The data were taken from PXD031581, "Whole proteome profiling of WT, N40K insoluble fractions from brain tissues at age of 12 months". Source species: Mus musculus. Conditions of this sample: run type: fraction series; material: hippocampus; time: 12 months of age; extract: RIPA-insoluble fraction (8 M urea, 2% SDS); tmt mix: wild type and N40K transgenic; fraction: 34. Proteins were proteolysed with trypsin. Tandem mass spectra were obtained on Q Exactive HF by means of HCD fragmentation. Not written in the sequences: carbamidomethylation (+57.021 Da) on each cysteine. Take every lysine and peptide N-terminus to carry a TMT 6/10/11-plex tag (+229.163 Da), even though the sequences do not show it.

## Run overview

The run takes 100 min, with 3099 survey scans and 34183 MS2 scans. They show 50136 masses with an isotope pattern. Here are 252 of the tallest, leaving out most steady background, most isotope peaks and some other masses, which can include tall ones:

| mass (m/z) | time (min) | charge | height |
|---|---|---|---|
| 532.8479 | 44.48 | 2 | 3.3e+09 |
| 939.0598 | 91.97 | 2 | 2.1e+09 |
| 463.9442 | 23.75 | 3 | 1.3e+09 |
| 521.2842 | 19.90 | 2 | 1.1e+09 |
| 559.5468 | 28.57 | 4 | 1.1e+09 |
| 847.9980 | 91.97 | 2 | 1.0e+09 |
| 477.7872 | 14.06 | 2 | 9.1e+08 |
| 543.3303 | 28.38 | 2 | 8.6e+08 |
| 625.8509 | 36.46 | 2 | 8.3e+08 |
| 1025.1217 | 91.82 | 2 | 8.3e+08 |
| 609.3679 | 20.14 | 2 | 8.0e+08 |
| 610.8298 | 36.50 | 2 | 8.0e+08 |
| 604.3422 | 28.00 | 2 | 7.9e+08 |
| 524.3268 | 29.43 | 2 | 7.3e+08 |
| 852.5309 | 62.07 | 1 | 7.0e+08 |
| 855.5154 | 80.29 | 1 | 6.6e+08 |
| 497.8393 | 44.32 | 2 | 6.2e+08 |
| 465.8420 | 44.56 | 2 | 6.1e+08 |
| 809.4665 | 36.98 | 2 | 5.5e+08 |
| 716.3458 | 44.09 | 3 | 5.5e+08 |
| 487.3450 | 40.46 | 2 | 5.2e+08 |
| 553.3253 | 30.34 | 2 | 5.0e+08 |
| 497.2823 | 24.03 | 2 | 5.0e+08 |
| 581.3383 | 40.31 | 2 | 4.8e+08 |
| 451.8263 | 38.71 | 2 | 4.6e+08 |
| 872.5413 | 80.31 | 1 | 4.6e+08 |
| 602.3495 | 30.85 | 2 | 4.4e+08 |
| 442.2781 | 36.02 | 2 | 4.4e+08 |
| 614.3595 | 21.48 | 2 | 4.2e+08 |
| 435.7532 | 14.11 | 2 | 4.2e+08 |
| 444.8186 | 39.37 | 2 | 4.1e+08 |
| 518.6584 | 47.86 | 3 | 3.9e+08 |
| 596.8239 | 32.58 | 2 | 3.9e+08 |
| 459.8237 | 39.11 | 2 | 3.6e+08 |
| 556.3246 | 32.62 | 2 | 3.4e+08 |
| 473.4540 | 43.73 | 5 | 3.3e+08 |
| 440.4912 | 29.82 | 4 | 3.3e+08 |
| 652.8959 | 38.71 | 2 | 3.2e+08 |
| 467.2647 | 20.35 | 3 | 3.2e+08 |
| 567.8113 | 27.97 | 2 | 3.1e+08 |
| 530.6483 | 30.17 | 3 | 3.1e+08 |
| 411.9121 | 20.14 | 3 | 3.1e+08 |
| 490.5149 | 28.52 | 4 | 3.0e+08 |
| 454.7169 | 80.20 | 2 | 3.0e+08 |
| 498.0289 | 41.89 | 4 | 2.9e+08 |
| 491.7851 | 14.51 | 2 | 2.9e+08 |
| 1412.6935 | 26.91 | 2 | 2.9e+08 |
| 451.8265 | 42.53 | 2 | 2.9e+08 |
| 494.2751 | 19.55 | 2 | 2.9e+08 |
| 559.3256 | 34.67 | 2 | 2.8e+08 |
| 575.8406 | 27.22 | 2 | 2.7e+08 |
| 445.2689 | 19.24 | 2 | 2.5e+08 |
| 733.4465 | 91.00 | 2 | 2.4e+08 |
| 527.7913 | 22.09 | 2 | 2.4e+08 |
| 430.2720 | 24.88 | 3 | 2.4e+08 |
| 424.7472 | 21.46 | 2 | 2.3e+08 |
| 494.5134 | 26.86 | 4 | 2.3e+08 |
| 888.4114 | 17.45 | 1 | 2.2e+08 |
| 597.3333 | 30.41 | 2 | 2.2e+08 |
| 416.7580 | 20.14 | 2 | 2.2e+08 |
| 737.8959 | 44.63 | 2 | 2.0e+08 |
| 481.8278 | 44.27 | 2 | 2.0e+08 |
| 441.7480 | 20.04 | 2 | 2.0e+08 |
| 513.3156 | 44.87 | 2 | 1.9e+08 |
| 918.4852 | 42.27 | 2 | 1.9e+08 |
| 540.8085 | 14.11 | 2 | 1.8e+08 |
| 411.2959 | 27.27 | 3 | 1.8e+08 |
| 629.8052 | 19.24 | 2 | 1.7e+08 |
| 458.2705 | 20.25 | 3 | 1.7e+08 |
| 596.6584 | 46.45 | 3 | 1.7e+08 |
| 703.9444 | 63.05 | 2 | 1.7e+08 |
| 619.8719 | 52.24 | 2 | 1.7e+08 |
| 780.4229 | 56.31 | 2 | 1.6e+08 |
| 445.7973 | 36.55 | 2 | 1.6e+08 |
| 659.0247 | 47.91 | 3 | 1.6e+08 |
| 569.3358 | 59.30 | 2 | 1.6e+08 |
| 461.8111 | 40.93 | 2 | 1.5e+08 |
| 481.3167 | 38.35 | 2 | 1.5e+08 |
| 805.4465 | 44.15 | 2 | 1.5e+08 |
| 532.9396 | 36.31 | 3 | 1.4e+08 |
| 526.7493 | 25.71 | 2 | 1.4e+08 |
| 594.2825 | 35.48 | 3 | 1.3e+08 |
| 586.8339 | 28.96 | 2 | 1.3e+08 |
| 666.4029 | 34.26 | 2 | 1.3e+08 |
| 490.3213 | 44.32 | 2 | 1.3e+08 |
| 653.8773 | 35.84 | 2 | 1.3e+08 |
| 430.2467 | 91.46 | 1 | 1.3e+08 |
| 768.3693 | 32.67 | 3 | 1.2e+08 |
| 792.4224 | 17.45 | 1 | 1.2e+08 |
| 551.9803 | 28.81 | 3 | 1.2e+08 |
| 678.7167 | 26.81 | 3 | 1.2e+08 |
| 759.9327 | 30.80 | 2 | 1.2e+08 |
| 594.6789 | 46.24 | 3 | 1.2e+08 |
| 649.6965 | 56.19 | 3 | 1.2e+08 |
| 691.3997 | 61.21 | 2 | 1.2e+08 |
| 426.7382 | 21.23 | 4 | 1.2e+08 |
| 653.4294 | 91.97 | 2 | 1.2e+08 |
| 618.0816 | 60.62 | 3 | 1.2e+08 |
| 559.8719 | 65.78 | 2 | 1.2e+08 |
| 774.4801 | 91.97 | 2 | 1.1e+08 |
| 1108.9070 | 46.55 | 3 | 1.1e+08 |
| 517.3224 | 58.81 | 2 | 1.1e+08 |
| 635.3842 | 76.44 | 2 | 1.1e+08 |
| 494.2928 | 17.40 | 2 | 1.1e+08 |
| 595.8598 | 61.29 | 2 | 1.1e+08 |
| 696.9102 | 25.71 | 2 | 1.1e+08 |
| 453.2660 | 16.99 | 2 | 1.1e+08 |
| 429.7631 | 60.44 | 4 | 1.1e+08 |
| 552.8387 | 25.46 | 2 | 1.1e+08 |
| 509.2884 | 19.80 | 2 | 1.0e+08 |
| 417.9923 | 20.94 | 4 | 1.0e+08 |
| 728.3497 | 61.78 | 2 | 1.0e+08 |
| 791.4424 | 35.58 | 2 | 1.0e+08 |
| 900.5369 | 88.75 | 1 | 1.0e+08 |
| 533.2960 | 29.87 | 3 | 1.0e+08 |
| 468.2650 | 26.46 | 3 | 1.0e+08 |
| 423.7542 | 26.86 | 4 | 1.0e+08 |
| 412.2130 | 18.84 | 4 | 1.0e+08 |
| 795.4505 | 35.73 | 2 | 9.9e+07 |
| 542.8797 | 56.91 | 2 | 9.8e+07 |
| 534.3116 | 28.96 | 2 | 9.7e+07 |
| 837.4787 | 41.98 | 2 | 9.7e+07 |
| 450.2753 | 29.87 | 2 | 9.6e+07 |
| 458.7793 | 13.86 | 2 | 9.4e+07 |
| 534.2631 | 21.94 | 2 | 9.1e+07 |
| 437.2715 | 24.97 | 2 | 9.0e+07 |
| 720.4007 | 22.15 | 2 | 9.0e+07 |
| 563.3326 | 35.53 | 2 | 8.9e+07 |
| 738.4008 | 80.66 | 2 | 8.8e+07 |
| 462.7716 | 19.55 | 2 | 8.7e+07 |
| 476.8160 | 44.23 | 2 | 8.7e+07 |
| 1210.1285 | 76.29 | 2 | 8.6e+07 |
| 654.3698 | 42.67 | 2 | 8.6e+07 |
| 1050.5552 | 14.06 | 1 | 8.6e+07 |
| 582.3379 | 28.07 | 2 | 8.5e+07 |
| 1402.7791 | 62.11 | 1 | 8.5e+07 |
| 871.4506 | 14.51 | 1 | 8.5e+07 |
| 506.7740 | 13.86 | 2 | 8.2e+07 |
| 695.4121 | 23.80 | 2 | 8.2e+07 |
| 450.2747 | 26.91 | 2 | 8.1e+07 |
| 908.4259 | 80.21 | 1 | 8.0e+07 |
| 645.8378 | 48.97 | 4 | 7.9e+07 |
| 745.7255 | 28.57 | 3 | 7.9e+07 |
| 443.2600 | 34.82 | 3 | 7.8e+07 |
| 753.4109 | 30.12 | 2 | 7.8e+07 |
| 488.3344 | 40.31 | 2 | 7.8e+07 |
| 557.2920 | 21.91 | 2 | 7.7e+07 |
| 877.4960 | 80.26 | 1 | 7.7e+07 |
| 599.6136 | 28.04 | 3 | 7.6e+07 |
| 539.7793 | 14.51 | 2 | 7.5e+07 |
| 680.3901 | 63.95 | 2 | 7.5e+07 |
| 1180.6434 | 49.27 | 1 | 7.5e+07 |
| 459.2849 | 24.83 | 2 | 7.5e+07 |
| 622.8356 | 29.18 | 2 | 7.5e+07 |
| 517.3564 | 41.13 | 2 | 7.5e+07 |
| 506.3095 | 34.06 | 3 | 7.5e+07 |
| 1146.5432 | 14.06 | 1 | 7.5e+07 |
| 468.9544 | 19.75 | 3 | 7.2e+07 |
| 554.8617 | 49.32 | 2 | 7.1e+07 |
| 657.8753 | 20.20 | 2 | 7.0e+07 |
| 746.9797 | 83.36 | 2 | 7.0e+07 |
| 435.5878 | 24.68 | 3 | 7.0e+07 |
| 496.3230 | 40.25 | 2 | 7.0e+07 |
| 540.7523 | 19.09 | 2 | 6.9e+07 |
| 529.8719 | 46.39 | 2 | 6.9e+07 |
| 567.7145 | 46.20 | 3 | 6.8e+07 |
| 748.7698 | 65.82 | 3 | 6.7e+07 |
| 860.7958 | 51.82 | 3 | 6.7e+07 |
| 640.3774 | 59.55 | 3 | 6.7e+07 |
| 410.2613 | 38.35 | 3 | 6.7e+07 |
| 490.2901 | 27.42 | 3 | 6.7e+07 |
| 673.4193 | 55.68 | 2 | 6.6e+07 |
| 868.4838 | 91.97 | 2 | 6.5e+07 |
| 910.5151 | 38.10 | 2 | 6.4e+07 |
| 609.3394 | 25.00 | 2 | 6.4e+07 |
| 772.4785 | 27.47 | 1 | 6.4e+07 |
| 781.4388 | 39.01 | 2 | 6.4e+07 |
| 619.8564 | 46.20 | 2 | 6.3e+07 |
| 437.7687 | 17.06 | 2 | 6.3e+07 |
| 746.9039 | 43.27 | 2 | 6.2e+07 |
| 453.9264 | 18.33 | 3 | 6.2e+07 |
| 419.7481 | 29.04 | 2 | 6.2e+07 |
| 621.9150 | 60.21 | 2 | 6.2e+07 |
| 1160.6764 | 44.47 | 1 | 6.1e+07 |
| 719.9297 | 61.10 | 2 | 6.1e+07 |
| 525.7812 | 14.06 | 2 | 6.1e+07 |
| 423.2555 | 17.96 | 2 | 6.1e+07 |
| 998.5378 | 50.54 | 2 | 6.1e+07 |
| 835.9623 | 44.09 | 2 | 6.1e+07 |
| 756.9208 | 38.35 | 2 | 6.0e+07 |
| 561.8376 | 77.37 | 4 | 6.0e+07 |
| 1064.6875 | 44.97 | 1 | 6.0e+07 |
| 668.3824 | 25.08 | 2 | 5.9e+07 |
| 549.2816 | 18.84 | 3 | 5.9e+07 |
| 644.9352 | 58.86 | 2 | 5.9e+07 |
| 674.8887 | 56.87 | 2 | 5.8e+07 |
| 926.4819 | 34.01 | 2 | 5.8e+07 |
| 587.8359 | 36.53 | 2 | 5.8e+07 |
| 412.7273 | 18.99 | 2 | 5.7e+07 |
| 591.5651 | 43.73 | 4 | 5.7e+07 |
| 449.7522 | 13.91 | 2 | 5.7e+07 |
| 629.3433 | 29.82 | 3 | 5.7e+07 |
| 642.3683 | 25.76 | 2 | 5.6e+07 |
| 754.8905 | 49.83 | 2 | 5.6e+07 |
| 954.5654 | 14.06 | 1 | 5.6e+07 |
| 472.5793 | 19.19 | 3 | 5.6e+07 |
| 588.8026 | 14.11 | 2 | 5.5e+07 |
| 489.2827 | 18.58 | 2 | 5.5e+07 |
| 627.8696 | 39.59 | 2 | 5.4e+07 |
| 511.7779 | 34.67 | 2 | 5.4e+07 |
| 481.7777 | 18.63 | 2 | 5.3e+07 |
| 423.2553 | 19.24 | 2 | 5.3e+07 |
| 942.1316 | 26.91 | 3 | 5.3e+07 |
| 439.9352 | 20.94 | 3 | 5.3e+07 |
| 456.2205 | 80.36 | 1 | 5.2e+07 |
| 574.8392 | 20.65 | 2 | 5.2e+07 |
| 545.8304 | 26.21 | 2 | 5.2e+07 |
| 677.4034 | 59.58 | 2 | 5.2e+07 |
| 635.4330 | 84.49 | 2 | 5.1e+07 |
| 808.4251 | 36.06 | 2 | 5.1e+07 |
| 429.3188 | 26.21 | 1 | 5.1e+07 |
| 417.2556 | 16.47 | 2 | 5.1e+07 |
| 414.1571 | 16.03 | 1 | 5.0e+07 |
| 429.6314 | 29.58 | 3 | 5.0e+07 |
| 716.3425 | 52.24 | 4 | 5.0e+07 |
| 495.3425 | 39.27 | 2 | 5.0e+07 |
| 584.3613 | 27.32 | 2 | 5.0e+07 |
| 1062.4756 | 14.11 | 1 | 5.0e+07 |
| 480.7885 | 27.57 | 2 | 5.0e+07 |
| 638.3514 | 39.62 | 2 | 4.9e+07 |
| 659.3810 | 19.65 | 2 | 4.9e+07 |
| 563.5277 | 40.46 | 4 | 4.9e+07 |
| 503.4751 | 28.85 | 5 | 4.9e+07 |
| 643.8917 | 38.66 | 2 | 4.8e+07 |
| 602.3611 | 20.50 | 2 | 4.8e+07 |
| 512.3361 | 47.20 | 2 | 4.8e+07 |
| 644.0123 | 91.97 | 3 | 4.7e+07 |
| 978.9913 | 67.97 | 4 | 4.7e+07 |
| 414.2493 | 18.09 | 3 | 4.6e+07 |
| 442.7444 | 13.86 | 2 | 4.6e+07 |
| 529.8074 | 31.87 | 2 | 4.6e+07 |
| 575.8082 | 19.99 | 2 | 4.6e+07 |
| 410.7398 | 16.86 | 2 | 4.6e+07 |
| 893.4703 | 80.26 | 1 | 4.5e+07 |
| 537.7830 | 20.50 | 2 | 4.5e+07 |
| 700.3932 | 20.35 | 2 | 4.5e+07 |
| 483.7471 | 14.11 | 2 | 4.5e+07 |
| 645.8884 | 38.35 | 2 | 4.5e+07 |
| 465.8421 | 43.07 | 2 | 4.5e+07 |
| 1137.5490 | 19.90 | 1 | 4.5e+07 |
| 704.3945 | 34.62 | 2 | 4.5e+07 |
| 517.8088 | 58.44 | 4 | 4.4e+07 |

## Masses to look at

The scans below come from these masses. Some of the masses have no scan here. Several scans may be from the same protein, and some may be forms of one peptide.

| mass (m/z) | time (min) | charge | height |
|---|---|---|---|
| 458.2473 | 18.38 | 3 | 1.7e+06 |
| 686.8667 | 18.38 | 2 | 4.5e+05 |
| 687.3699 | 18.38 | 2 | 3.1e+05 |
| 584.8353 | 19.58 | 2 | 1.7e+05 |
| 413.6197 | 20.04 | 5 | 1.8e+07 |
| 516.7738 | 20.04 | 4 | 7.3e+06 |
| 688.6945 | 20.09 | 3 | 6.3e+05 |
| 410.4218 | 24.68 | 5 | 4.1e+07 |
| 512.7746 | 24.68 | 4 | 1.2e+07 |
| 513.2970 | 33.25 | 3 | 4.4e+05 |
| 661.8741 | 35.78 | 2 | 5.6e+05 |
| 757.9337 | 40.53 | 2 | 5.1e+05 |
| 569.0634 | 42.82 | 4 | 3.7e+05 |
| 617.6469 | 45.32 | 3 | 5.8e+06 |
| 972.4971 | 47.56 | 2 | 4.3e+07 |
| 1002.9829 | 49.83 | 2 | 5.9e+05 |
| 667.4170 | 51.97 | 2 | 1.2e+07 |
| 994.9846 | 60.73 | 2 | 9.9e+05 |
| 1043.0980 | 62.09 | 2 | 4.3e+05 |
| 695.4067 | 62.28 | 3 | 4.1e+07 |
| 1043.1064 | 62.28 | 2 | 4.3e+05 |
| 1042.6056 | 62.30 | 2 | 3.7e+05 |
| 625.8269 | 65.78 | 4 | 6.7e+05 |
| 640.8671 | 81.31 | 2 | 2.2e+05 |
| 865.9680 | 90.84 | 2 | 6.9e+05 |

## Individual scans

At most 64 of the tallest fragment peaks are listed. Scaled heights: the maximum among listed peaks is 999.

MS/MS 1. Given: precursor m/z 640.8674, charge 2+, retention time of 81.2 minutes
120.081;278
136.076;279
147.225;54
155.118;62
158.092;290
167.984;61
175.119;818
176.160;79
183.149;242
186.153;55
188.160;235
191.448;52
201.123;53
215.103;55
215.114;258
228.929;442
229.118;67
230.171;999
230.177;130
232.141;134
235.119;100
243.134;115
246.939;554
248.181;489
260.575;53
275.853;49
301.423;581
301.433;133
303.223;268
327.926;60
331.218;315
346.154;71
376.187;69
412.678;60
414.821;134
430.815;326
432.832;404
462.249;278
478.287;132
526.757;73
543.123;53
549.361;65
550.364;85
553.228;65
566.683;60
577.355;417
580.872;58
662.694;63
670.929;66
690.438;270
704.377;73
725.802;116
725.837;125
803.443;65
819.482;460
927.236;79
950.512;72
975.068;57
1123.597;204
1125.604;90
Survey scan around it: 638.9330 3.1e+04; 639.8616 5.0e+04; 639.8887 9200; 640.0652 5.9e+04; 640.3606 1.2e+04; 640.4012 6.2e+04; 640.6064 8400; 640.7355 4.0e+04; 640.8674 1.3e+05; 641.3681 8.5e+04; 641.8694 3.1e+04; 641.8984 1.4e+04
Fragment assignments: 230.171 is whole tag | 175.119 is y1 | 819.482 is b5 | 577.355 is b3 | 331.218 is b1 | 158.092 is y1-NH3 | 120.081 is imm F | 462.249 is y4 | 690.438 is b4 | 303.223 is a1 | 215.114 is y2-NH3 | 232.141 is y2 | 478.287 is b2 | 704.377 is y6 | 950.512 is y8 | 346.154 is y3-NH3 | 803.443 is y7 | 549.361 is a3
Assignment: TFVLEVMGR (prob. 0.99)
Protein: ATP-dependent 6-phosphofructokinase, muscle type (Pfkm, P47857) (or a close relative)

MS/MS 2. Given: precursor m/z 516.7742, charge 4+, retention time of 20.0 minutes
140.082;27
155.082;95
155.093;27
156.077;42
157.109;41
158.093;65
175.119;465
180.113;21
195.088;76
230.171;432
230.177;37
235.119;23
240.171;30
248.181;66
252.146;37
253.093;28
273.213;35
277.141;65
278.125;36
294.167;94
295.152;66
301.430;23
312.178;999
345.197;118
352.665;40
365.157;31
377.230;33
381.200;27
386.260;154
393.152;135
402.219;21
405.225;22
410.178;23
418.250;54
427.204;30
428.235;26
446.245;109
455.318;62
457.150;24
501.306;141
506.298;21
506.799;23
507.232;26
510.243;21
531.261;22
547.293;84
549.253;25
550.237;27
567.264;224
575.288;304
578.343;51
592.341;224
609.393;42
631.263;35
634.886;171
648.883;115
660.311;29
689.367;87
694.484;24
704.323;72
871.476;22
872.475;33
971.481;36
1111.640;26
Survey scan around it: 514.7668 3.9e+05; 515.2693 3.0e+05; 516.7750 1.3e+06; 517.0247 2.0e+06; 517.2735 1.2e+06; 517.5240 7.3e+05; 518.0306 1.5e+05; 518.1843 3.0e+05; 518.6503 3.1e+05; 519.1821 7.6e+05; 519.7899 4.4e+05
Fragment assignments: 312.178 is y2 | 175.119 is y1 | 230.171 is whole tag | 575.288 is b3 | 567.264 is y5-CH4SO | 592.341 is b7++ | 345.197 is b1 | 648.883 is b8++ | 446.245 is b2 | 155.082 is internal PG | 294.167 is y2-H2O | 547.293 is a3 | 195.088 is internal HG | 704.323 is y6-CH4SO | 295.152 is y2-NH3 | 158.093 is y1-NH3 | 455.318 is internal PK | 418.250 is a2 | 609.393 is internal PKPG | 157.109 is y1-H2O | 971.481 is y9-CH4SO | 631.263 is y5 | 427.204 is y3 | 253.093 is internal DH | 428.235 is b2-H2O | 457.150 is internal HGM(ox)D | 410.178 is y3-NH3 | 506.799 is b5-H2O++ isotope | 405.225 is internal PGLH | 506.298 is b5-H2O++ | 510.243 is y4-CH4SO
Assignment: DTEPKPGLHGM(ox)DHR (prob. 0.99)
Protein: IQ motif and SEC7 domain-containing protein 1 (Iqsec1, Q8R0S2)

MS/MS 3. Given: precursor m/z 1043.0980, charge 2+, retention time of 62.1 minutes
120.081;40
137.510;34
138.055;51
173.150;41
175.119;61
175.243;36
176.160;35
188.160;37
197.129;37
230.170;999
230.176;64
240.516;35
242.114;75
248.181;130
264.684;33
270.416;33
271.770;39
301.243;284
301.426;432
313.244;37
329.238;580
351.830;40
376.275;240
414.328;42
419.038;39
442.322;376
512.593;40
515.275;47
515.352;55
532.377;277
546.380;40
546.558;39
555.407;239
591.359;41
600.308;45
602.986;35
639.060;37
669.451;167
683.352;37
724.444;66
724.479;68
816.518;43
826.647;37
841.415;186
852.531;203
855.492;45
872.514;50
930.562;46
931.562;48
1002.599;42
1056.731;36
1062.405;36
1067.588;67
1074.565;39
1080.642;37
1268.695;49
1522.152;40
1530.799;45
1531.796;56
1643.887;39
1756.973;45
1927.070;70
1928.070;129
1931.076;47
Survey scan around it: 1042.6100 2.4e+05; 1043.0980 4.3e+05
Fragment assignments: 230.170 is whole tag | 329.238 is b1 | 442.322 is b2 | 301.243 is a1 | 532.377 is y2 | 376.275 is y1 | 555.407 is b3 | 669.451 is b4 | 1531.796 is y11 isotope | 515.352 is y2-NH3 | 872.514 is y5 | 931.562 is b6 isotope | 930.562 is b6 | 855.492 is y5-NH3 | 1530.799 is y11 | 816.518 is b5 | 414.328 is a2 | 120.081 is imm F | 1080.642 is b8-H2O
Assignment: VLINFNAPN(deam)PQDRK (prob. 0.30); VLINFN(deam)APNPQDRK (prob. 0.05)
Same sequence; the site is what is uncertain.
Protein: IQ motif and SEC7 domain-containing protein 1 (Iqsec1, Q8R0S2), if the peptide is right

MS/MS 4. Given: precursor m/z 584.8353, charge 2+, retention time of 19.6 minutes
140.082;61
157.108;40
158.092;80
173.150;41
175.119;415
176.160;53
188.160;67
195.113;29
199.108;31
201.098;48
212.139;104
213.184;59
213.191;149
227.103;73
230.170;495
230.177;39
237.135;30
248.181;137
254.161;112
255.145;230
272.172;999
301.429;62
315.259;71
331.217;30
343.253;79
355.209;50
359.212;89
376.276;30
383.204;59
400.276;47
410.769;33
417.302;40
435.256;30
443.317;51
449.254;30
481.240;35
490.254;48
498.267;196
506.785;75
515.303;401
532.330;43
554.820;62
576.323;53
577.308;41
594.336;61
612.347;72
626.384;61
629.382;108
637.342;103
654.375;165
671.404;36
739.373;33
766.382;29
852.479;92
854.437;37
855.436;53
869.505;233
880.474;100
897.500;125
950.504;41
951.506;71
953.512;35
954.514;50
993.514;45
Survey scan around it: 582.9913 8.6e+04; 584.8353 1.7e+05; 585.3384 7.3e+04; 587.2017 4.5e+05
Fragment assignments: 272.172 is y2 | 230.170 is whole tag | 175.119 is y1 | 515.303 is b3 | 869.505 is a6 | 255.145 is y2-NH3 | 498.267 is y4 | 654.375 is y5 | 897.500 is b6 | 254.161 is y2-H2O | 637.342 is y5-NH3 | 880.474 is b6-NH3 | 158.092 is y1-NH3 | 343.253 is b1 | 227.103 is internal PE | 315.259 is a1 | 383.204 is y3-H2O | 576.323 is parent-NH3++ | 400.276 is b2 | 157.108 is y1-H2O | 671.404 is b4 | 481.240 is y4-NH3 | 199.108 is internal PE-CO | 449.254 is b6++
Assignment: LGDRPEPR (prob. 0.99)
Protein: Junctophilin-3 (Jph3, Q9ET77)

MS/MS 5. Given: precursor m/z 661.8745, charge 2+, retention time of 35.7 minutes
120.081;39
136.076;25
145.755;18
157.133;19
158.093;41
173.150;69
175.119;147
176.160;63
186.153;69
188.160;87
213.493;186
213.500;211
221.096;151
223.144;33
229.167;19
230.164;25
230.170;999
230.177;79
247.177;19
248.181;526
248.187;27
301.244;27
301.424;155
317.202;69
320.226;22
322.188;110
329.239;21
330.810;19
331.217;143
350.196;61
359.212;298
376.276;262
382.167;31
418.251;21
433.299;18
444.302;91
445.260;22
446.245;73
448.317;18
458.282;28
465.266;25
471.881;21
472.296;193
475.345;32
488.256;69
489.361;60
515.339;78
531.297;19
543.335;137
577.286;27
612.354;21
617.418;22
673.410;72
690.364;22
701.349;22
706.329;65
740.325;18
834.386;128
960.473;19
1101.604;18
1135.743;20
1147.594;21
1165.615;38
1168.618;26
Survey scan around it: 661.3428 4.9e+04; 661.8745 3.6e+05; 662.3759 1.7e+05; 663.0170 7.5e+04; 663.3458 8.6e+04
Fragment assignments: 230.170 is whole tag | 376.276 is y1 | 834.386 is b5 | 446.245 is b2 | 317.202 is b1 | 706.329 is b4 | 489.361 is y2 | 577.286 is b3 | 617.418 is y3 | 418.251 is a2
Assignment: SEMEQLK (prob. 0.90)
Protein: Protein bicaudal D homolog 2 (Bicd2, Q921C5)

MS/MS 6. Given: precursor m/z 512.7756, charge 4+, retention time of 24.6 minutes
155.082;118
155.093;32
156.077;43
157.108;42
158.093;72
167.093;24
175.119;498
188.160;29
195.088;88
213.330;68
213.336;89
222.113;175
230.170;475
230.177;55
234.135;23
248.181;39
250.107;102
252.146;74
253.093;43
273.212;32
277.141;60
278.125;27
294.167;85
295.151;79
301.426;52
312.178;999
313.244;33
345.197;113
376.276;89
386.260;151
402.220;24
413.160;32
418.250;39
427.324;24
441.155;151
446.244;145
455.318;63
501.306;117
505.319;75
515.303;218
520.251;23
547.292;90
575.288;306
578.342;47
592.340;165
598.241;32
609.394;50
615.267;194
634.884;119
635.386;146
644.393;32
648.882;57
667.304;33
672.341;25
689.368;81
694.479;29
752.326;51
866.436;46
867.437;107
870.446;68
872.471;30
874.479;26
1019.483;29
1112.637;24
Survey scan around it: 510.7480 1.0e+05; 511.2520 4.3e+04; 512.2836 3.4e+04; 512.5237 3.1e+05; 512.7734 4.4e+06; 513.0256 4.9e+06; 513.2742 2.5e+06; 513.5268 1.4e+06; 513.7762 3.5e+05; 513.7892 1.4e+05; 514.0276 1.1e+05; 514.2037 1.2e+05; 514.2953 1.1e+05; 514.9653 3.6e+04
Against scan 2, the neutral mass is about 15.99 Da lighter. The peaks in common include that scan's b1, b2, b3, b7++, b8++, y1 and y2. Moved by the same mass: that scan's y5 to 615.267.
Fragment assignments: 312.178 is y2 | 175.119 is y1 | 230.170 is whole tag | 575.288 is b3 | 515.303 is b5++ | 615.267 is y5 | 592.340 is b7++ | 441.155 is internal HGMD | 446.244 is b2 | 155.082 is internal PG | 345.197 is b1 | 547.292 is a3 | 195.088 is internal HG | 294.167 is y2-H2O | 295.151 is y2-NH3 | 158.093 is y1-NH3 | 455.318 is internal PK | 648.882 is b8++ | 752.326 is y6 | 609.394 is internal PKPG | 253.093 is internal DH | 157.108 is y1-H2O | 418.250 is a2 | 598.241 is y5-NH3 | 1019.483 is y9 | 672.341 is b4 | 167.093 is internal HG-CO | 427.324 is internal PK-CO
Assignment: DTEPKPGLHGMDHR (prob. 0.99)
Protein: IQ motif and SEC7 domain-containing protein 1 (Iqsec1, Q8R0S2)

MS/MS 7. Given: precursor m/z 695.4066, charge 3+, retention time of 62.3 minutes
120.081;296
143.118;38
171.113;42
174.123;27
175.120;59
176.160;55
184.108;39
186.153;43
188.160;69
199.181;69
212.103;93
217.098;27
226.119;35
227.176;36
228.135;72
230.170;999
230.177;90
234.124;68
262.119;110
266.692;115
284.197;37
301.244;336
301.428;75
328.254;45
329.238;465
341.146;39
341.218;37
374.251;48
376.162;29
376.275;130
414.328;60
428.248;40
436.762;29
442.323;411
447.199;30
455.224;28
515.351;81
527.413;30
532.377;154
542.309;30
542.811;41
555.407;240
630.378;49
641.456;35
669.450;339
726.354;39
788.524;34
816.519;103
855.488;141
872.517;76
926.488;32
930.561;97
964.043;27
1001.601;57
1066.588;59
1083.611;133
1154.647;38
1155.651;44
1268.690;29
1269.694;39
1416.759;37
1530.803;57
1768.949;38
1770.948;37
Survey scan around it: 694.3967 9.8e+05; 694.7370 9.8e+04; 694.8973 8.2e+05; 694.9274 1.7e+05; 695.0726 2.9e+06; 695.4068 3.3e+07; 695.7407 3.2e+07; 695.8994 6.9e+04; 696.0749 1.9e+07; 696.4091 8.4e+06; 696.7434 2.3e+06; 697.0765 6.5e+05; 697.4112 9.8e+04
Fragment assignments: 230.170 is whole tag | 329.238 is b1 | 442.323 is b2 | 669.450 is b4 | 301.244 is a1 | 120.081 is imm F | 555.407 is b3 | 532.377 is y2 | 855.488 is y5-NH3 | 1083.611 is y7 | 376.275 is y1 | 266.692 is y2++ | 262.119 is internal NF | 816.519 is b5 | 930.561 is b6 | 212.103 is internal PN | 515.351 is y2-NH3 | 872.517 is y5 | 228.135 is internal IN | 199.181 is internal LI-CO | 234.124 is internal NF-CO | 414.328 is a2 | 1066.588 is y7-NH3 | 1001.601 is b7 | 630.378 is y3-NH3 | 1155.651 is y8 isotope | 428.248 is y5-NH3++ | 341.146 is internal PQD | 184.108 is internal PN-CO | 1269.694 is y9 isotope | 1154.647 is y8 | 341.218 is internal LIN | 227.176 is internal LI | 226.119 is internal PQ | 641.456 is a4 | 788.524 is a5 | 447.199 is internal NFNA | 542.309 is y7++ | 527.413 is a3 | 436.762 is y5++ | 1268.690 is y9 | 376.162 is internal NFN
Assignment: VLINFNAPNPQDRK (prob. 0.99)
Protein: IQ motif and SEC7 domain-containing protein 1 (Iqsec1, Q8R0S2)

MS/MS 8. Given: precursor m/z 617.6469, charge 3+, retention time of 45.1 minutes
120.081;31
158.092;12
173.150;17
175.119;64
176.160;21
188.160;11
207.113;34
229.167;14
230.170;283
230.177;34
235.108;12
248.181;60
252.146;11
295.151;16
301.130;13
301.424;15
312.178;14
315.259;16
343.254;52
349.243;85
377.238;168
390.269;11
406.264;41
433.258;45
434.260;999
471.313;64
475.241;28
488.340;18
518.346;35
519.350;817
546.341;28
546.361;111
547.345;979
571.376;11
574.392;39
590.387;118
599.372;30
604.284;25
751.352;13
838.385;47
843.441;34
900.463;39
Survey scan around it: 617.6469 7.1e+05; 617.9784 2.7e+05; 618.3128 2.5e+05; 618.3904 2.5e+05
Fragment assignments: 230.170 is whole tag | 175.119 is y1 | 471.313 is b2 | 343.254 is b1 | 838.385 is y6 | 900.463 is b6 | 843.441 is b5 | 120.081 is imm F | 599.372 is b3 | 475.241 is y3 | 604.284 is y4 | 315.259 is a1 | 295.151 is y2-NH3 | 312.178 is y2 | 751.352 is y5 | 158.092 is y1-NH3 | 571.376 is a3
Assignment: LQQEDGISFEYHR (prob. 0.90)
Protein: Carboxypeptidase E (Cpe, Q00493)

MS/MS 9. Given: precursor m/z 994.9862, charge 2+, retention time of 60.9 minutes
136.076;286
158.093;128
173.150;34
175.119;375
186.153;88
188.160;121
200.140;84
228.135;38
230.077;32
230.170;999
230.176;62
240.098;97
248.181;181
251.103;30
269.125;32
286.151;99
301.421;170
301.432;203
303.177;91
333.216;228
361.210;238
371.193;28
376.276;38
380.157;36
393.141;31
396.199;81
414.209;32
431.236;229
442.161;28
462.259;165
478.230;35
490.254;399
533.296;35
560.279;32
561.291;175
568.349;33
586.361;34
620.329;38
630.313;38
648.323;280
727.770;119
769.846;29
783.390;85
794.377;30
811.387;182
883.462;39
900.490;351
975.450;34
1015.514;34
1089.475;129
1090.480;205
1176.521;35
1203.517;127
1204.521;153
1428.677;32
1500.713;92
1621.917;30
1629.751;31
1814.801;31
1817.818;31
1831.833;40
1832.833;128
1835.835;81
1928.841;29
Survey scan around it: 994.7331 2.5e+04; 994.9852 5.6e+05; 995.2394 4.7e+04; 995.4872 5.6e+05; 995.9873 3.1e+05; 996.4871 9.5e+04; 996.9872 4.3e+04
Fragment assignments: 230.170 is whole tag | 490.254 is b2 | 175.119 is y1 | 900.490 is y7 | 136.076 is imm Y | 648.323 is b4 | 361.210 is b1 | 431.236 is y3 | 333.216 is a1 | 811.387 is b5 | 561.291 is b3 | 462.259 is a2 | 1204.521 is b8 isotope | 1089.475 is b7 | 158.093 is y1-NH3 | 1203.517 is b8 | 286.151 is y2-NH3 | 303.177 is y2 | 783.390 is a5 | 200.140 is internal NI-CO | 883.462 is y7-NH3 | 620.329 is a4 | 630.313 is b4-H2O | 228.135 is internal NI | 533.296 is a3 | 1015.514 is y8 | 414.209 is y3-NH3 | 230.077 is internal DN | 560.279 is y4 | 1428.677 is y11 | 393.141 is internal YDN | 251.103 is internal SY | 371.193 is internal IEQ | 442.161 is internal YYD
Assignment: MEASYYDNIIEQQR (prob. 0.99)
Protein: Dedicator of cytokinesis protein 3 (Dock3, Q8CIQ7)

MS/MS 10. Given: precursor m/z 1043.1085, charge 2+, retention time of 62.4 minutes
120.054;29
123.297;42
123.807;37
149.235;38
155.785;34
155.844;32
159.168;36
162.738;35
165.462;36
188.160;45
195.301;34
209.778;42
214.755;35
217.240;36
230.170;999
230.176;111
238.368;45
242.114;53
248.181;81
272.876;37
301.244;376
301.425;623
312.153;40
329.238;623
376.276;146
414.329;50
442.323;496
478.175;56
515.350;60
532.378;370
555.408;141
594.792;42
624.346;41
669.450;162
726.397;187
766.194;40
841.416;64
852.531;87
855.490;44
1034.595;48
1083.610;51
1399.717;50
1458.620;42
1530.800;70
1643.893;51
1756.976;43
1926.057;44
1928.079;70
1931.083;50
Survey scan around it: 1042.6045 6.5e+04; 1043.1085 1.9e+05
Fragment assignments: 230.170 is whole tag | 329.238 is b1 | 442.323 is b2 | 301.244 is a1 | 532.378 is y2 | 669.450 is b4 | 376.276 is y1 | 555.408 is b3 | 515.350 is y2-NH3 | 1083.610 is y7 | 414.329 is a2 | 855.490 is y5-NH3
Assignment: VLINFNAPNPQDRK selected as M+1 (prob. 0.80); VLINFN(deam)APNPQDRK (prob. 0.15)
Deamidation and a 13C precursor both add about 1 Da.
Protein: IQ motif and SEC7 domain-containing protein 1 (Iqsec1, Q8R0S2)

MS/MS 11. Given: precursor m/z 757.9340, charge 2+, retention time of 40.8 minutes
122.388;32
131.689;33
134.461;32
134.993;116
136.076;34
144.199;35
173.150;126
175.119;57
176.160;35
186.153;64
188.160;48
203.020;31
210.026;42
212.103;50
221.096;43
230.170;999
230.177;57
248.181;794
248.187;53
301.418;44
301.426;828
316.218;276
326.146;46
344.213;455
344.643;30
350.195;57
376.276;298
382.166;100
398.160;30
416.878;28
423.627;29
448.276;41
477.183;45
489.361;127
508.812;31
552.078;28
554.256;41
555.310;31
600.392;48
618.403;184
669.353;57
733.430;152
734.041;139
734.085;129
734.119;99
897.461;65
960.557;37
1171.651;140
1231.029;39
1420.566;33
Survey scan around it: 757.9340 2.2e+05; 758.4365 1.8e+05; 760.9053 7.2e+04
Fragment assignments: 230.170 is whole tag | 344.213 is b1 | 376.276 is y1 | 316.218 is a1 | 618.403 is y3 | 733.430 is y4 | 1171.651 is y8 | 489.361 is y2 | 897.461 is b6 | 669.353 is b4 | 600.392 is y3-H2O | 326.146 is internal PNN | 554.256 is internal PNNLD | 960.557 is y6 | 555.310 is b3
Assignment: NPNNLDEIK (prob. 0.99)
Protein: Centrosome-associated protein 350 (Cep350, E9Q309)

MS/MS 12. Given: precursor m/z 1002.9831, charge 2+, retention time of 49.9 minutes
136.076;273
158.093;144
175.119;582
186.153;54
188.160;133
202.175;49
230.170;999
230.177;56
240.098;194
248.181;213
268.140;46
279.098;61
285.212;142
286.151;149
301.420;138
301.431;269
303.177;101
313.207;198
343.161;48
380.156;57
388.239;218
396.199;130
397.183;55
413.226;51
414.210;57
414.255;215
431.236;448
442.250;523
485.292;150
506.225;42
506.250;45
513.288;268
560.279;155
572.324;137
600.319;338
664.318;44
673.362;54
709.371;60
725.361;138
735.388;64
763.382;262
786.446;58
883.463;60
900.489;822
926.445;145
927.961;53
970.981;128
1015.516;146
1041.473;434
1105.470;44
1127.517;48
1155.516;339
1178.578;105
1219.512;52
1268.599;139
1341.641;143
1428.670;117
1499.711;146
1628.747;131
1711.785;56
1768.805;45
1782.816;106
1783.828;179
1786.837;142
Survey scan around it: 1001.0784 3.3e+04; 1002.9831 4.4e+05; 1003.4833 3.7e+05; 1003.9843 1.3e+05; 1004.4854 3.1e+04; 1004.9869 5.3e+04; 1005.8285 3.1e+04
Relative to scan 9, this peptide measures about 15.99 Da heavier. Recurring here: scan 9's y1, y2, y3, y4, y7, y8 and y11. Moved by the same mass: scan 9's b2 to 506.250, b4 to 664.318, b7 to 1105.470, b8 to 1219.512.
Fragment assignments: 230.170 is whole tag | 900.489 is y7 | 175.119 is y1 | 442.250 is b2-CH4SO | 431.236 is y3 | 1041.473 is b7-CH4SO | 1155.516 is b8-CH4SO | 600.319 is b4-CH4SO | 136.076 is imm Y | 513.288 is b3-CH4SO | 763.382 is b5-CH4SO | 560.279 is y4 | 286.151 is y2-NH3 | 1015.516 is y8 | 1499.711 is y12 | 926.445 is b6-CH4SO | 158.093 is y1-NH3 | 1341.641 is y10 | 1268.599 is b9-CH4SO | 1628.747 is y13 | 970.981 is parent-CH4SO++ | 1428.670 is y11 | 1178.578 is y9 | 303.177 is y2 | 883.463 is y7-NH3 | 786.446 is y6 | 414.210 is y3-NH3 | 673.362 is y5 | 1219.512 is b8 | 413.226 is y3-H2O | 343.161 is internal DNI | 506.250 is b2 | 1105.470 is b7 | 664.318 is b4 | 506.225 is internal YDNI
Assignment: M(ox)EASYYDNIIEQQR (prob. 0.99)
Protein: Dedicator of cytokinesis protein 3 (Dock3, Q8CIQ7)

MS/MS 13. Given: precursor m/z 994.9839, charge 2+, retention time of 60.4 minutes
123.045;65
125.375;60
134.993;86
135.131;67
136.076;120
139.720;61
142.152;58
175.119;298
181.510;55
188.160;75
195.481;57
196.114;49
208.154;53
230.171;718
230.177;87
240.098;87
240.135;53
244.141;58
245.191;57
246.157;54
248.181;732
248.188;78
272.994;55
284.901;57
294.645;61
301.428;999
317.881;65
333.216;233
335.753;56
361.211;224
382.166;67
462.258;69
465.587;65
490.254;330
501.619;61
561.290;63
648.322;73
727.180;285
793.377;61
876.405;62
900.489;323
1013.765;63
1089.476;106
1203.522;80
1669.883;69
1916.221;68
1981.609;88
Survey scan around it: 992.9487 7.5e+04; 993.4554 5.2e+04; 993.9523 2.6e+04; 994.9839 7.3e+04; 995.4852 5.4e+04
The same precursor as scan 9. Recurring here: scan 9's b1, b2, b3, b4, b7, b8, y1 and y7.
Fragment assignments: 230.171 is whole tag | 490.254 is b2 | 900.489 is y7 | 175.119 is y1 | 333.216 is a1 | 361.211 is b1 | 136.076 is imm Y | 1089.476 is b7 | 1203.522 is b8 | 648.322 is b4 | 462.258 is a2 | 561.290 is b3 | 793.377 is b5-H2O
Assignment: MEASYYDNIIEQQR (prob. 0.99)
Protein: Dedicator of cytokinesis protein 3 (Dock3, Q8CIQ7)

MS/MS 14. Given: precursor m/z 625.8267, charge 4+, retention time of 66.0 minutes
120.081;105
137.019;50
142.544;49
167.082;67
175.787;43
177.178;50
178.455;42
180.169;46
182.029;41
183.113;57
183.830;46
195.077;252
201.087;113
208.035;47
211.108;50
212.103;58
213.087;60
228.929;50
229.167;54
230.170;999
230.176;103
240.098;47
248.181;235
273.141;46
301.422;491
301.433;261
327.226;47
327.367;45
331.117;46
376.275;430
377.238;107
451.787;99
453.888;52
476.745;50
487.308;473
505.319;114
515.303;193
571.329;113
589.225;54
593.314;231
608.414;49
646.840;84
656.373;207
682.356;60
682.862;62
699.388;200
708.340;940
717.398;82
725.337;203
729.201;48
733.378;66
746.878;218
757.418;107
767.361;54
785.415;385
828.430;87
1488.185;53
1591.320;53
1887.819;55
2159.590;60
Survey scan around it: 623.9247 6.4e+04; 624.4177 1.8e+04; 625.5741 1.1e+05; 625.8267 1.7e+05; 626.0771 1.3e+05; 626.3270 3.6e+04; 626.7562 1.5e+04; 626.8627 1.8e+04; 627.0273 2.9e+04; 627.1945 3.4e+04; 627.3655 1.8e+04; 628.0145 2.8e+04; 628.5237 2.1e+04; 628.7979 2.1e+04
Fragment assignments: 230.170 is whole tag | 708.340 is b4 | 487.308 is y2-H2O | 376.275 is y1 | 593.314 is b3 | 746.878 is b11++ | 505.319 is y2 | 377.238 is b1 | 120.081 is imm F | 646.840 is b9++ | 717.398 is y4-CH4SO | 682.862 is b10++ isotope | 682.356 is b10++
Assignment: FTDDLRESVAEVQEM(ox)EK (prob. 0.90)
Protein: IQ motif and SEC7 domain-containing protein 1 (Iqsec1, Q8R0S2)

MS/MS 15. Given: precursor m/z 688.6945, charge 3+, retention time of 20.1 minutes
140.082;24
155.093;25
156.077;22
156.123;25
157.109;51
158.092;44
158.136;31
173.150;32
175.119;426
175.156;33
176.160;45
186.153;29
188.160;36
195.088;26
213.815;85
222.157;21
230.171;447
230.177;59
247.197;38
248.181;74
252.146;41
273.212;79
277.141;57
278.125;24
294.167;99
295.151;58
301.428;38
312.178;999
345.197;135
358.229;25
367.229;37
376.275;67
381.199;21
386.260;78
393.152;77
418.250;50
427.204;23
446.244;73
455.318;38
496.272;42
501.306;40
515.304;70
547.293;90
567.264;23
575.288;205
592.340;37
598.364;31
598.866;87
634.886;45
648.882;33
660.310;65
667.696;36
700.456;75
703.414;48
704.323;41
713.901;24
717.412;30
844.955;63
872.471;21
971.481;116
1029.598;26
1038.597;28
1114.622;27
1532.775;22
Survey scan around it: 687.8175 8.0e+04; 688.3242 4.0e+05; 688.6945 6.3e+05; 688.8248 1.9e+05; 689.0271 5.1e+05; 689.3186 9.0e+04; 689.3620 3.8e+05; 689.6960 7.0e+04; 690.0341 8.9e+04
Same neutral mass as scan 2, at another charge and at about the same time. Recurring here: scan 2's b1, b2, b3, b7++, b8++, y1, y2 and y3.
Fragment assignments: 312.178 is y2 | 230.171 is whole tag | 175.119 is y1 | 575.288 is b3 | 345.197 is b1 | 971.481 is y9-CH4SO | 294.167 is y2-H2O | 547.293 is a3 | 446.244 is b2 | 515.304 is b5++ | 295.151 is y2-NH3 | 157.109 is y1-H2O | 418.250 is a2 | 158.092 is y1-NH3 | 704.323 is y6-CH4SO | 455.318 is internal PK | 592.340 is b7++ | 648.882 is b8++ | 717.412 is b9++ | 1029.598 is b5 | 195.088 is internal HG | 427.204 is y3 | 567.264 is y5-CH4SO
Assignment: DTEPKPGLHGM(ox)DHR (prob. 0.99)
Protein: IQ motif and SEC7 domain-containing protein 1 (Iqsec1, Q8R0S2)

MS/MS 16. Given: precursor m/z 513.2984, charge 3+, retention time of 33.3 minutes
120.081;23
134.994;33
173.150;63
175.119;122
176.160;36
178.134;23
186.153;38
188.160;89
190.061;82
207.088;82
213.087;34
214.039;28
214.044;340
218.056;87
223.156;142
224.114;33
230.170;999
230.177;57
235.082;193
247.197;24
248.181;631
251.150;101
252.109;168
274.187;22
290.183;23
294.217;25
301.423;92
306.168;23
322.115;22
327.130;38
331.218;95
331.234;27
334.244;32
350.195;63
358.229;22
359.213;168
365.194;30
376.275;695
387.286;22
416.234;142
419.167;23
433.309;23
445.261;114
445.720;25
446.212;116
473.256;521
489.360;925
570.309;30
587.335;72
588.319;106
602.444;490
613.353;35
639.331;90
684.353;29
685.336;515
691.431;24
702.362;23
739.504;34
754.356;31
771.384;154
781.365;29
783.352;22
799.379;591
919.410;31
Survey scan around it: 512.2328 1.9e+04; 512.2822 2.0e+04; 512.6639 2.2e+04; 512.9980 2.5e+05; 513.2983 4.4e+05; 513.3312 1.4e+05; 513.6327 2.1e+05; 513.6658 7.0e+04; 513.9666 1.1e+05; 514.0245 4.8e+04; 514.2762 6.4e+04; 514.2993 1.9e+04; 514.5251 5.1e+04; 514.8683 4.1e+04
Fragment assignments: 230.170 is whole tag | 489.360 is y2 | 376.275 is y1 | 799.379 is b6 | 473.256 is b3 | 685.336 is b5 | 602.444 is y3 | 252.109 is internal NH | 359.213 is b1 | 771.384 is a6 | 416.234 is b2 | 223.156 is internal HL-CO | 445.261 is a3 | 251.150 is internal HL | 331.218 is a1 | 327.130 is internal PN(deam)N | 213.087 is internal PN(deam) | 739.504 is y4 | 224.114 is internal NH-CO | 919.410 is b7-NH3 | 570.309 is b4 | 365.194 is internal NHL | 781.365 is b6-H2O
Assignment: EGGPN(deam)NHLLK (prob. 0.65); EGGPNN(deam)HLLK (prob. 0.35)
Same sequence; the site is what is uncertain.
Protein: Carboxypeptidase E (Cpe, Q00493)

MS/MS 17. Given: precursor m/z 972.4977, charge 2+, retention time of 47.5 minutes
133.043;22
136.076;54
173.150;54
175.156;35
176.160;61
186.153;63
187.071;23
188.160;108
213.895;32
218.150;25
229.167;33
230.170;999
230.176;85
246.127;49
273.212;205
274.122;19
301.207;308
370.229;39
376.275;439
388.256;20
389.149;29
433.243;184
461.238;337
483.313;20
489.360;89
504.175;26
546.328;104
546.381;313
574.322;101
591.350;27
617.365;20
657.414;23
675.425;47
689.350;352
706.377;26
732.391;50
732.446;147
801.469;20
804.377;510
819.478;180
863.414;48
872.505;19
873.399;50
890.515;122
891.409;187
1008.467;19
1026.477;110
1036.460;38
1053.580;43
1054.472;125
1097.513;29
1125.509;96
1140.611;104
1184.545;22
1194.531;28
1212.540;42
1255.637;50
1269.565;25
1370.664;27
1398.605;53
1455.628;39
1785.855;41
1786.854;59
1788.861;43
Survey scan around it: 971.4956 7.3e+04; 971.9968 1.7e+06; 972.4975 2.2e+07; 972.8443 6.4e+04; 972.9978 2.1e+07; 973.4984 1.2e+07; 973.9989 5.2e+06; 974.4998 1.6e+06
Fragment assignments: 230.170 is whole tag | 804.377 is b5 | 376.275 is y1 | 689.350 is b4 | 461.238 is b2 | 546.381 is y3 | 301.207 is b1 | 273.212 is a1 | 891.409 is b6 | 433.243 is a2 | 819.478 is y6 | 732.446 is y5 | 1054.472 is b7 | 890.515 is y7 | 1026.477 is a7 | 546.328 is a3 | 1140.611 is y9 | 574.322 is b3 | 1125.509 is b8 | 489.360 is y2 | 136.076 is imm Y | 1398.605 is b11 | 873.399 is b6-H2O | 1255.637 is y10 | 246.127 is internal CL-CO | 863.414 is a6 | 675.425 is y4 | 1053.580 is y8 | 1212.540 is b9 | 1455.628 is b12 | 1036.460 is b7-H2O | 1097.513 is a8 | 389.149 is internal CLD | 1194.531 is b9-H2O | 1370.664 is y11 | 504.175 is internal CLDD | 1269.565 is b10 | 657.414 is y4-H2O | 187.071 is internal GE | 133.043 is imm C(cam) | 1184.545 is a9 | 801.469 is y6-H2O | 872.505 is y7-H2O | 274.122 is internal CL
Assignment: ACLDDSYASGEGLK (prob. 0.99)
Protein: IQ motif and SEC7 domain-containing protein 1 (Iqsec1, Q8R0S2)

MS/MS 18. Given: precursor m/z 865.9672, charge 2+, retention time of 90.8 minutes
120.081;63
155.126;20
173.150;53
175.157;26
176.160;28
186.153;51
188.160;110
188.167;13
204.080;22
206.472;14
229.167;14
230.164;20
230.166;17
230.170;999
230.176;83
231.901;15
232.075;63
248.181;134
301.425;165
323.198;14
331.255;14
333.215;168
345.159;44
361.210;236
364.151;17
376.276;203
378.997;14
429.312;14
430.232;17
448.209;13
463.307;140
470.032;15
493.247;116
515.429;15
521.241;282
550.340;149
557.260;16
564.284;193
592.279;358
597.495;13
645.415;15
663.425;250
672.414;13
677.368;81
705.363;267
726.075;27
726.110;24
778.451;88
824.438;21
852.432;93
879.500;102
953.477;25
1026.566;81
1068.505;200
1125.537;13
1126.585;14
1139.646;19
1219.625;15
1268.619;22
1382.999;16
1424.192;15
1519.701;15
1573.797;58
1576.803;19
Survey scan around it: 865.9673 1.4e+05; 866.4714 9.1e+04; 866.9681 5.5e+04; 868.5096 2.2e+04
Fragment assignments: 230.170 is whole tag | 592.279 is b3 | 521.241 is b2 | 705.363 is b4 | 663.425 is y4 | 361.210 is b1 | 376.276 is y1 | 1068.505 is b7 | 564.284 is a3 | 333.215 is a1 | 550.340 is y3 | 463.307 is y2 | 493.247 is a2 | 879.500 is y6 | 852.432 is b5 | 778.451 is y5 | 677.368 is a4 | 1026.566 is y7 | 120.081 is imm F | 232.075 is internal CA | 345.159 is internal CAL | 953.477 is b6 | 1268.619 is b9 | 204.080 is internal CA-CO | 824.438 is a5 | 1139.646 is y8 | 364.151 is internal FTD | 645.415 is y4-H2O
Assignment: MCALFTDLSSK (prob. 0.99)
Protein: Dedicator of cytokinesis protein 3 (Dock3, Q8CIQ7)

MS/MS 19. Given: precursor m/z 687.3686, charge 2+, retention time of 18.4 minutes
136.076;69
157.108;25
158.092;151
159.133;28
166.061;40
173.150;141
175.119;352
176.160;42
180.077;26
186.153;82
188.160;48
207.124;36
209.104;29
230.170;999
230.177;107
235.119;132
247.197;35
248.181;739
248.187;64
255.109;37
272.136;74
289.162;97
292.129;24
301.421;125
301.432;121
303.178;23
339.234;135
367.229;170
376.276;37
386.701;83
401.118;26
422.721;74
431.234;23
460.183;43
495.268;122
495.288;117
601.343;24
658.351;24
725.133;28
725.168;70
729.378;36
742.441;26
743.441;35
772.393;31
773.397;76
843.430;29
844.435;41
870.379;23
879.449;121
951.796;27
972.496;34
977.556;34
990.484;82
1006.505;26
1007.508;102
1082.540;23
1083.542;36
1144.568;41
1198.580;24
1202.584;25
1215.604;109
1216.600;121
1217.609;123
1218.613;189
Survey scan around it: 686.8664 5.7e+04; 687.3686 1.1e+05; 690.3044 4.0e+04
Fragment assignments: 230.170 is whole tag | 175.119 is y1 | 367.229 is b1 | 158.092 is y1-NH3 | 339.234 is a1 | 495.288 is b2 | 1007.508 is y8 isotope | 289.162 is y2 | 386.701 is b4++ | 773.397 is b4 isotope | 272.136 is y2-NH3 | 136.076 is imm Y | 844.435 is b5 isotope | 772.393 is b4 | 843.430 is b5 | 1006.505 is y8 | 157.108 is y1-H2O | 658.351 is b3 | 601.343 is y5
Assignment: HQYNAQLNR selected as M+1 (prob. 0.99)
Protein: Trichoplein keratin filament-binding protein (Tchp, Q3TVW5)

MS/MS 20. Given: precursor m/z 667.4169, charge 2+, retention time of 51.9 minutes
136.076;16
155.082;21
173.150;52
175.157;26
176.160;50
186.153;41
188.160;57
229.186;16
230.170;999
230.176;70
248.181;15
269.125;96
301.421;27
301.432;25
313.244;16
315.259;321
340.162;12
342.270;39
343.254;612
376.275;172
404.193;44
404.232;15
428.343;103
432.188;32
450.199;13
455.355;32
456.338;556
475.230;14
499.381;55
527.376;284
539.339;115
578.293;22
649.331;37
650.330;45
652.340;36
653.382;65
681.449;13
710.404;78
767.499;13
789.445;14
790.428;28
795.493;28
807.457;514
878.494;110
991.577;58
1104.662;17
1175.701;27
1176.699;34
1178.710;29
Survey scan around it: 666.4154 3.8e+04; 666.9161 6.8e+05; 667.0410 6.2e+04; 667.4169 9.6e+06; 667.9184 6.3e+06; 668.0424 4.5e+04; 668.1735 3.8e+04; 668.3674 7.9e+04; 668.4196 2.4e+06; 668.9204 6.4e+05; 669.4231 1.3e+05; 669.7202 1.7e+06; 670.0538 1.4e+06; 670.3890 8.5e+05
Fragment assignments: 230.170 is whole tag | 343.254 is b1 | 456.338 is b2 | 807.457 is y5 | 315.259 is a1 | 527.376 is b3 | 376.275 is y1 | 539.339 is y2 | 878.494 is y6 | 428.343 is a2 | 269.125 is internal PGN | 710.404 is y4 | 653.382 is y3 | 991.577 is y7 | 499.381 is a3 | 432.188 is internal PGNY | 790.428 is y5-NH3 | 795.493 is b6 | 155.082 is internal PG | 136.076 is imm Y | 404.232 is y5++ | 681.449 is b5 | 767.499 is a6 | 340.162 is internal APGN
Assignment: LLAPGNYK (prob. 0.99)
Protein: Carboxypeptidase E (Cpe, Q00493)

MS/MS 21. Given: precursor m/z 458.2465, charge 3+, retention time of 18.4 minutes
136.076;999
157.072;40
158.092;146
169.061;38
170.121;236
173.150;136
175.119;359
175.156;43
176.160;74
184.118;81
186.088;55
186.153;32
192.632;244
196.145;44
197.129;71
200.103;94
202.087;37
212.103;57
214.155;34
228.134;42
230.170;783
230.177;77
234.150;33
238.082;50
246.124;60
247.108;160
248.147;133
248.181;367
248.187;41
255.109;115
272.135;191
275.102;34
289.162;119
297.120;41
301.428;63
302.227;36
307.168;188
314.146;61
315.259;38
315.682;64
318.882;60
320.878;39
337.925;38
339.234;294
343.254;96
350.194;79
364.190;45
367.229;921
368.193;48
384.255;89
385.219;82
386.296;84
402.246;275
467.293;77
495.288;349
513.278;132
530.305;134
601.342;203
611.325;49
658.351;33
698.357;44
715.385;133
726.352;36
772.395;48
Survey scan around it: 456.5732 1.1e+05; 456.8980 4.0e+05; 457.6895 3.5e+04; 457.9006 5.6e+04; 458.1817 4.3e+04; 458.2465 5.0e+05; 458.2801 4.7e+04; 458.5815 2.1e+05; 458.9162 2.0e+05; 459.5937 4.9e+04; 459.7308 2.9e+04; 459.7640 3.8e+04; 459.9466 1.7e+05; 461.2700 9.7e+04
Fragment assignments: 136.076 is imm Y | 367.229 is b1 | 230.170 is whole tag | 175.119 is y1 | 495.288 is b2 | 339.234 is a1 | 402.246 is y3 | 601.342 is y5 | 272.135 is y2-NH3 | 158.092 is y1-NH3 | 530.305 is y4 | 248.147 is b2++ | 715.385 is y6 | 513.278 is y4-NH3 | 289.162 is y2 | 200.103 is internal AQ | 385.219 is y3-NH3 | 184.118 is b1++ | 467.293 is a2 | 314.146 is internal NAQ | 186.088 is internal NA | 772.395 is b4 | 698.357 is y6-NH3 | 228.134 is internal LN | 658.351 is b3
Assignment: HQYNAQLNR (prob. 0.99)
Protein: Trichoplein keratin filament-binding protein (Tchp, Q3TVW5)

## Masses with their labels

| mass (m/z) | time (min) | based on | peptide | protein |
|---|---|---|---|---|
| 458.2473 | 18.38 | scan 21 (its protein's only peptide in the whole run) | HQYNAQLNR | Tchp (rests on one peptide) |
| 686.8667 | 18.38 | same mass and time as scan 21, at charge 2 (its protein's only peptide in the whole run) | HQYNAQLNR | Tchp (rests on one peptide) |
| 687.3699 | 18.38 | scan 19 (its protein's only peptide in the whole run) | HQYNAQLNR selected as M+1 | Tchp (rests on one peptide) |
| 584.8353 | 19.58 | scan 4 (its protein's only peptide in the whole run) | LGDRPEPR | Jph3 (rests on one peptide) |
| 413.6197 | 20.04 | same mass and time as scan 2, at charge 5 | DTEPKPGLHGM(ox)DHR | Iqsec1 |
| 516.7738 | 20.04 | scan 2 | DTEPKPGLHGM(ox)DHR | Iqsec1 |
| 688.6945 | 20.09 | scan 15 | DTEPKPGLHGM(ox)DHR | Iqsec1 |
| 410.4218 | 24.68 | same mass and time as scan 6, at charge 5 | DTEPKPGLHGMDHR | Iqsec1 |
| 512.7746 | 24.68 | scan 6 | DTEPKPGLHGMDHR | Iqsec1 |
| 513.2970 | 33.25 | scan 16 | EGGPN(deam)NHLLK (site uncertain) | Cpe |
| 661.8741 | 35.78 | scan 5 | SEMEQLK | Bicd2 |
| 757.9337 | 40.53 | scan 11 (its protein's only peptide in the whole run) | NPNNLDEIK | Cep350 (rests on one peptide) |
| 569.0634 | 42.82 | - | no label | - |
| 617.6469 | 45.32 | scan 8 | LQQEDGISFEYHR | Cpe |
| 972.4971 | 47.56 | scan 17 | ACLDDSYASGEGLK | Iqsec1 |
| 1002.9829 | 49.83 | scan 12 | M(ox)EASYYDNIIEQQR | Dock3 |
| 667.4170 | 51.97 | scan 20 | LLAPGNYK | Cpe |
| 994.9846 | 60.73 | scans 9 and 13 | MEASYYDNIIEQQR | Dock3 |
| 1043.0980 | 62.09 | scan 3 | VLINFNAPN(deam)PQDRK (only a guess) | Iqsec1, if the peptide is right |
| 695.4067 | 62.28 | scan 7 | VLINFNAPNPQDRK | Iqsec1 |
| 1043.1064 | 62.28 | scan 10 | VLINFNAPNPQDRK selected as M+1 (uncertain) | Iqsec1 |
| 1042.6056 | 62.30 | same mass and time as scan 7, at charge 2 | VLINFNAPNPQDRK | Iqsec1 |
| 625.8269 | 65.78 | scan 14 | FTDDLRESVAEVQEM(ox)EK | Iqsec1 |
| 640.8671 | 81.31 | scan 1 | TFVLEVMGR | Pfkm (or a close relative) |
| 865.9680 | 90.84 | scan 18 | MCALFTDLSSK | Dock3 |

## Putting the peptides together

- Scans 2, 6, 7, 10, 14, 15 and 17: 4 peptides of IQ motif and SEC7 domain-containing protein 1 (Iqsec1, Q8R0S2). These scans cover residues 276-289, 836-849, 851-867 and 903-916 of its 961 residues. Scan 3 may belong here too.
- Scans 8, 16 and 20: 3 peptides of Carboxypeptidase E (Cpe, Q00493). These scans cover residues 43-55, 204-213 and 413-420 of its 476 residues.
- Scans 9, 12, 13 and 18: 2 peptides of Dedicator of cytokinesis protein 3 (Dock3, Q8CIQ7). These scans cover residues 271-281 and 1333-1346 of its 2027 residues.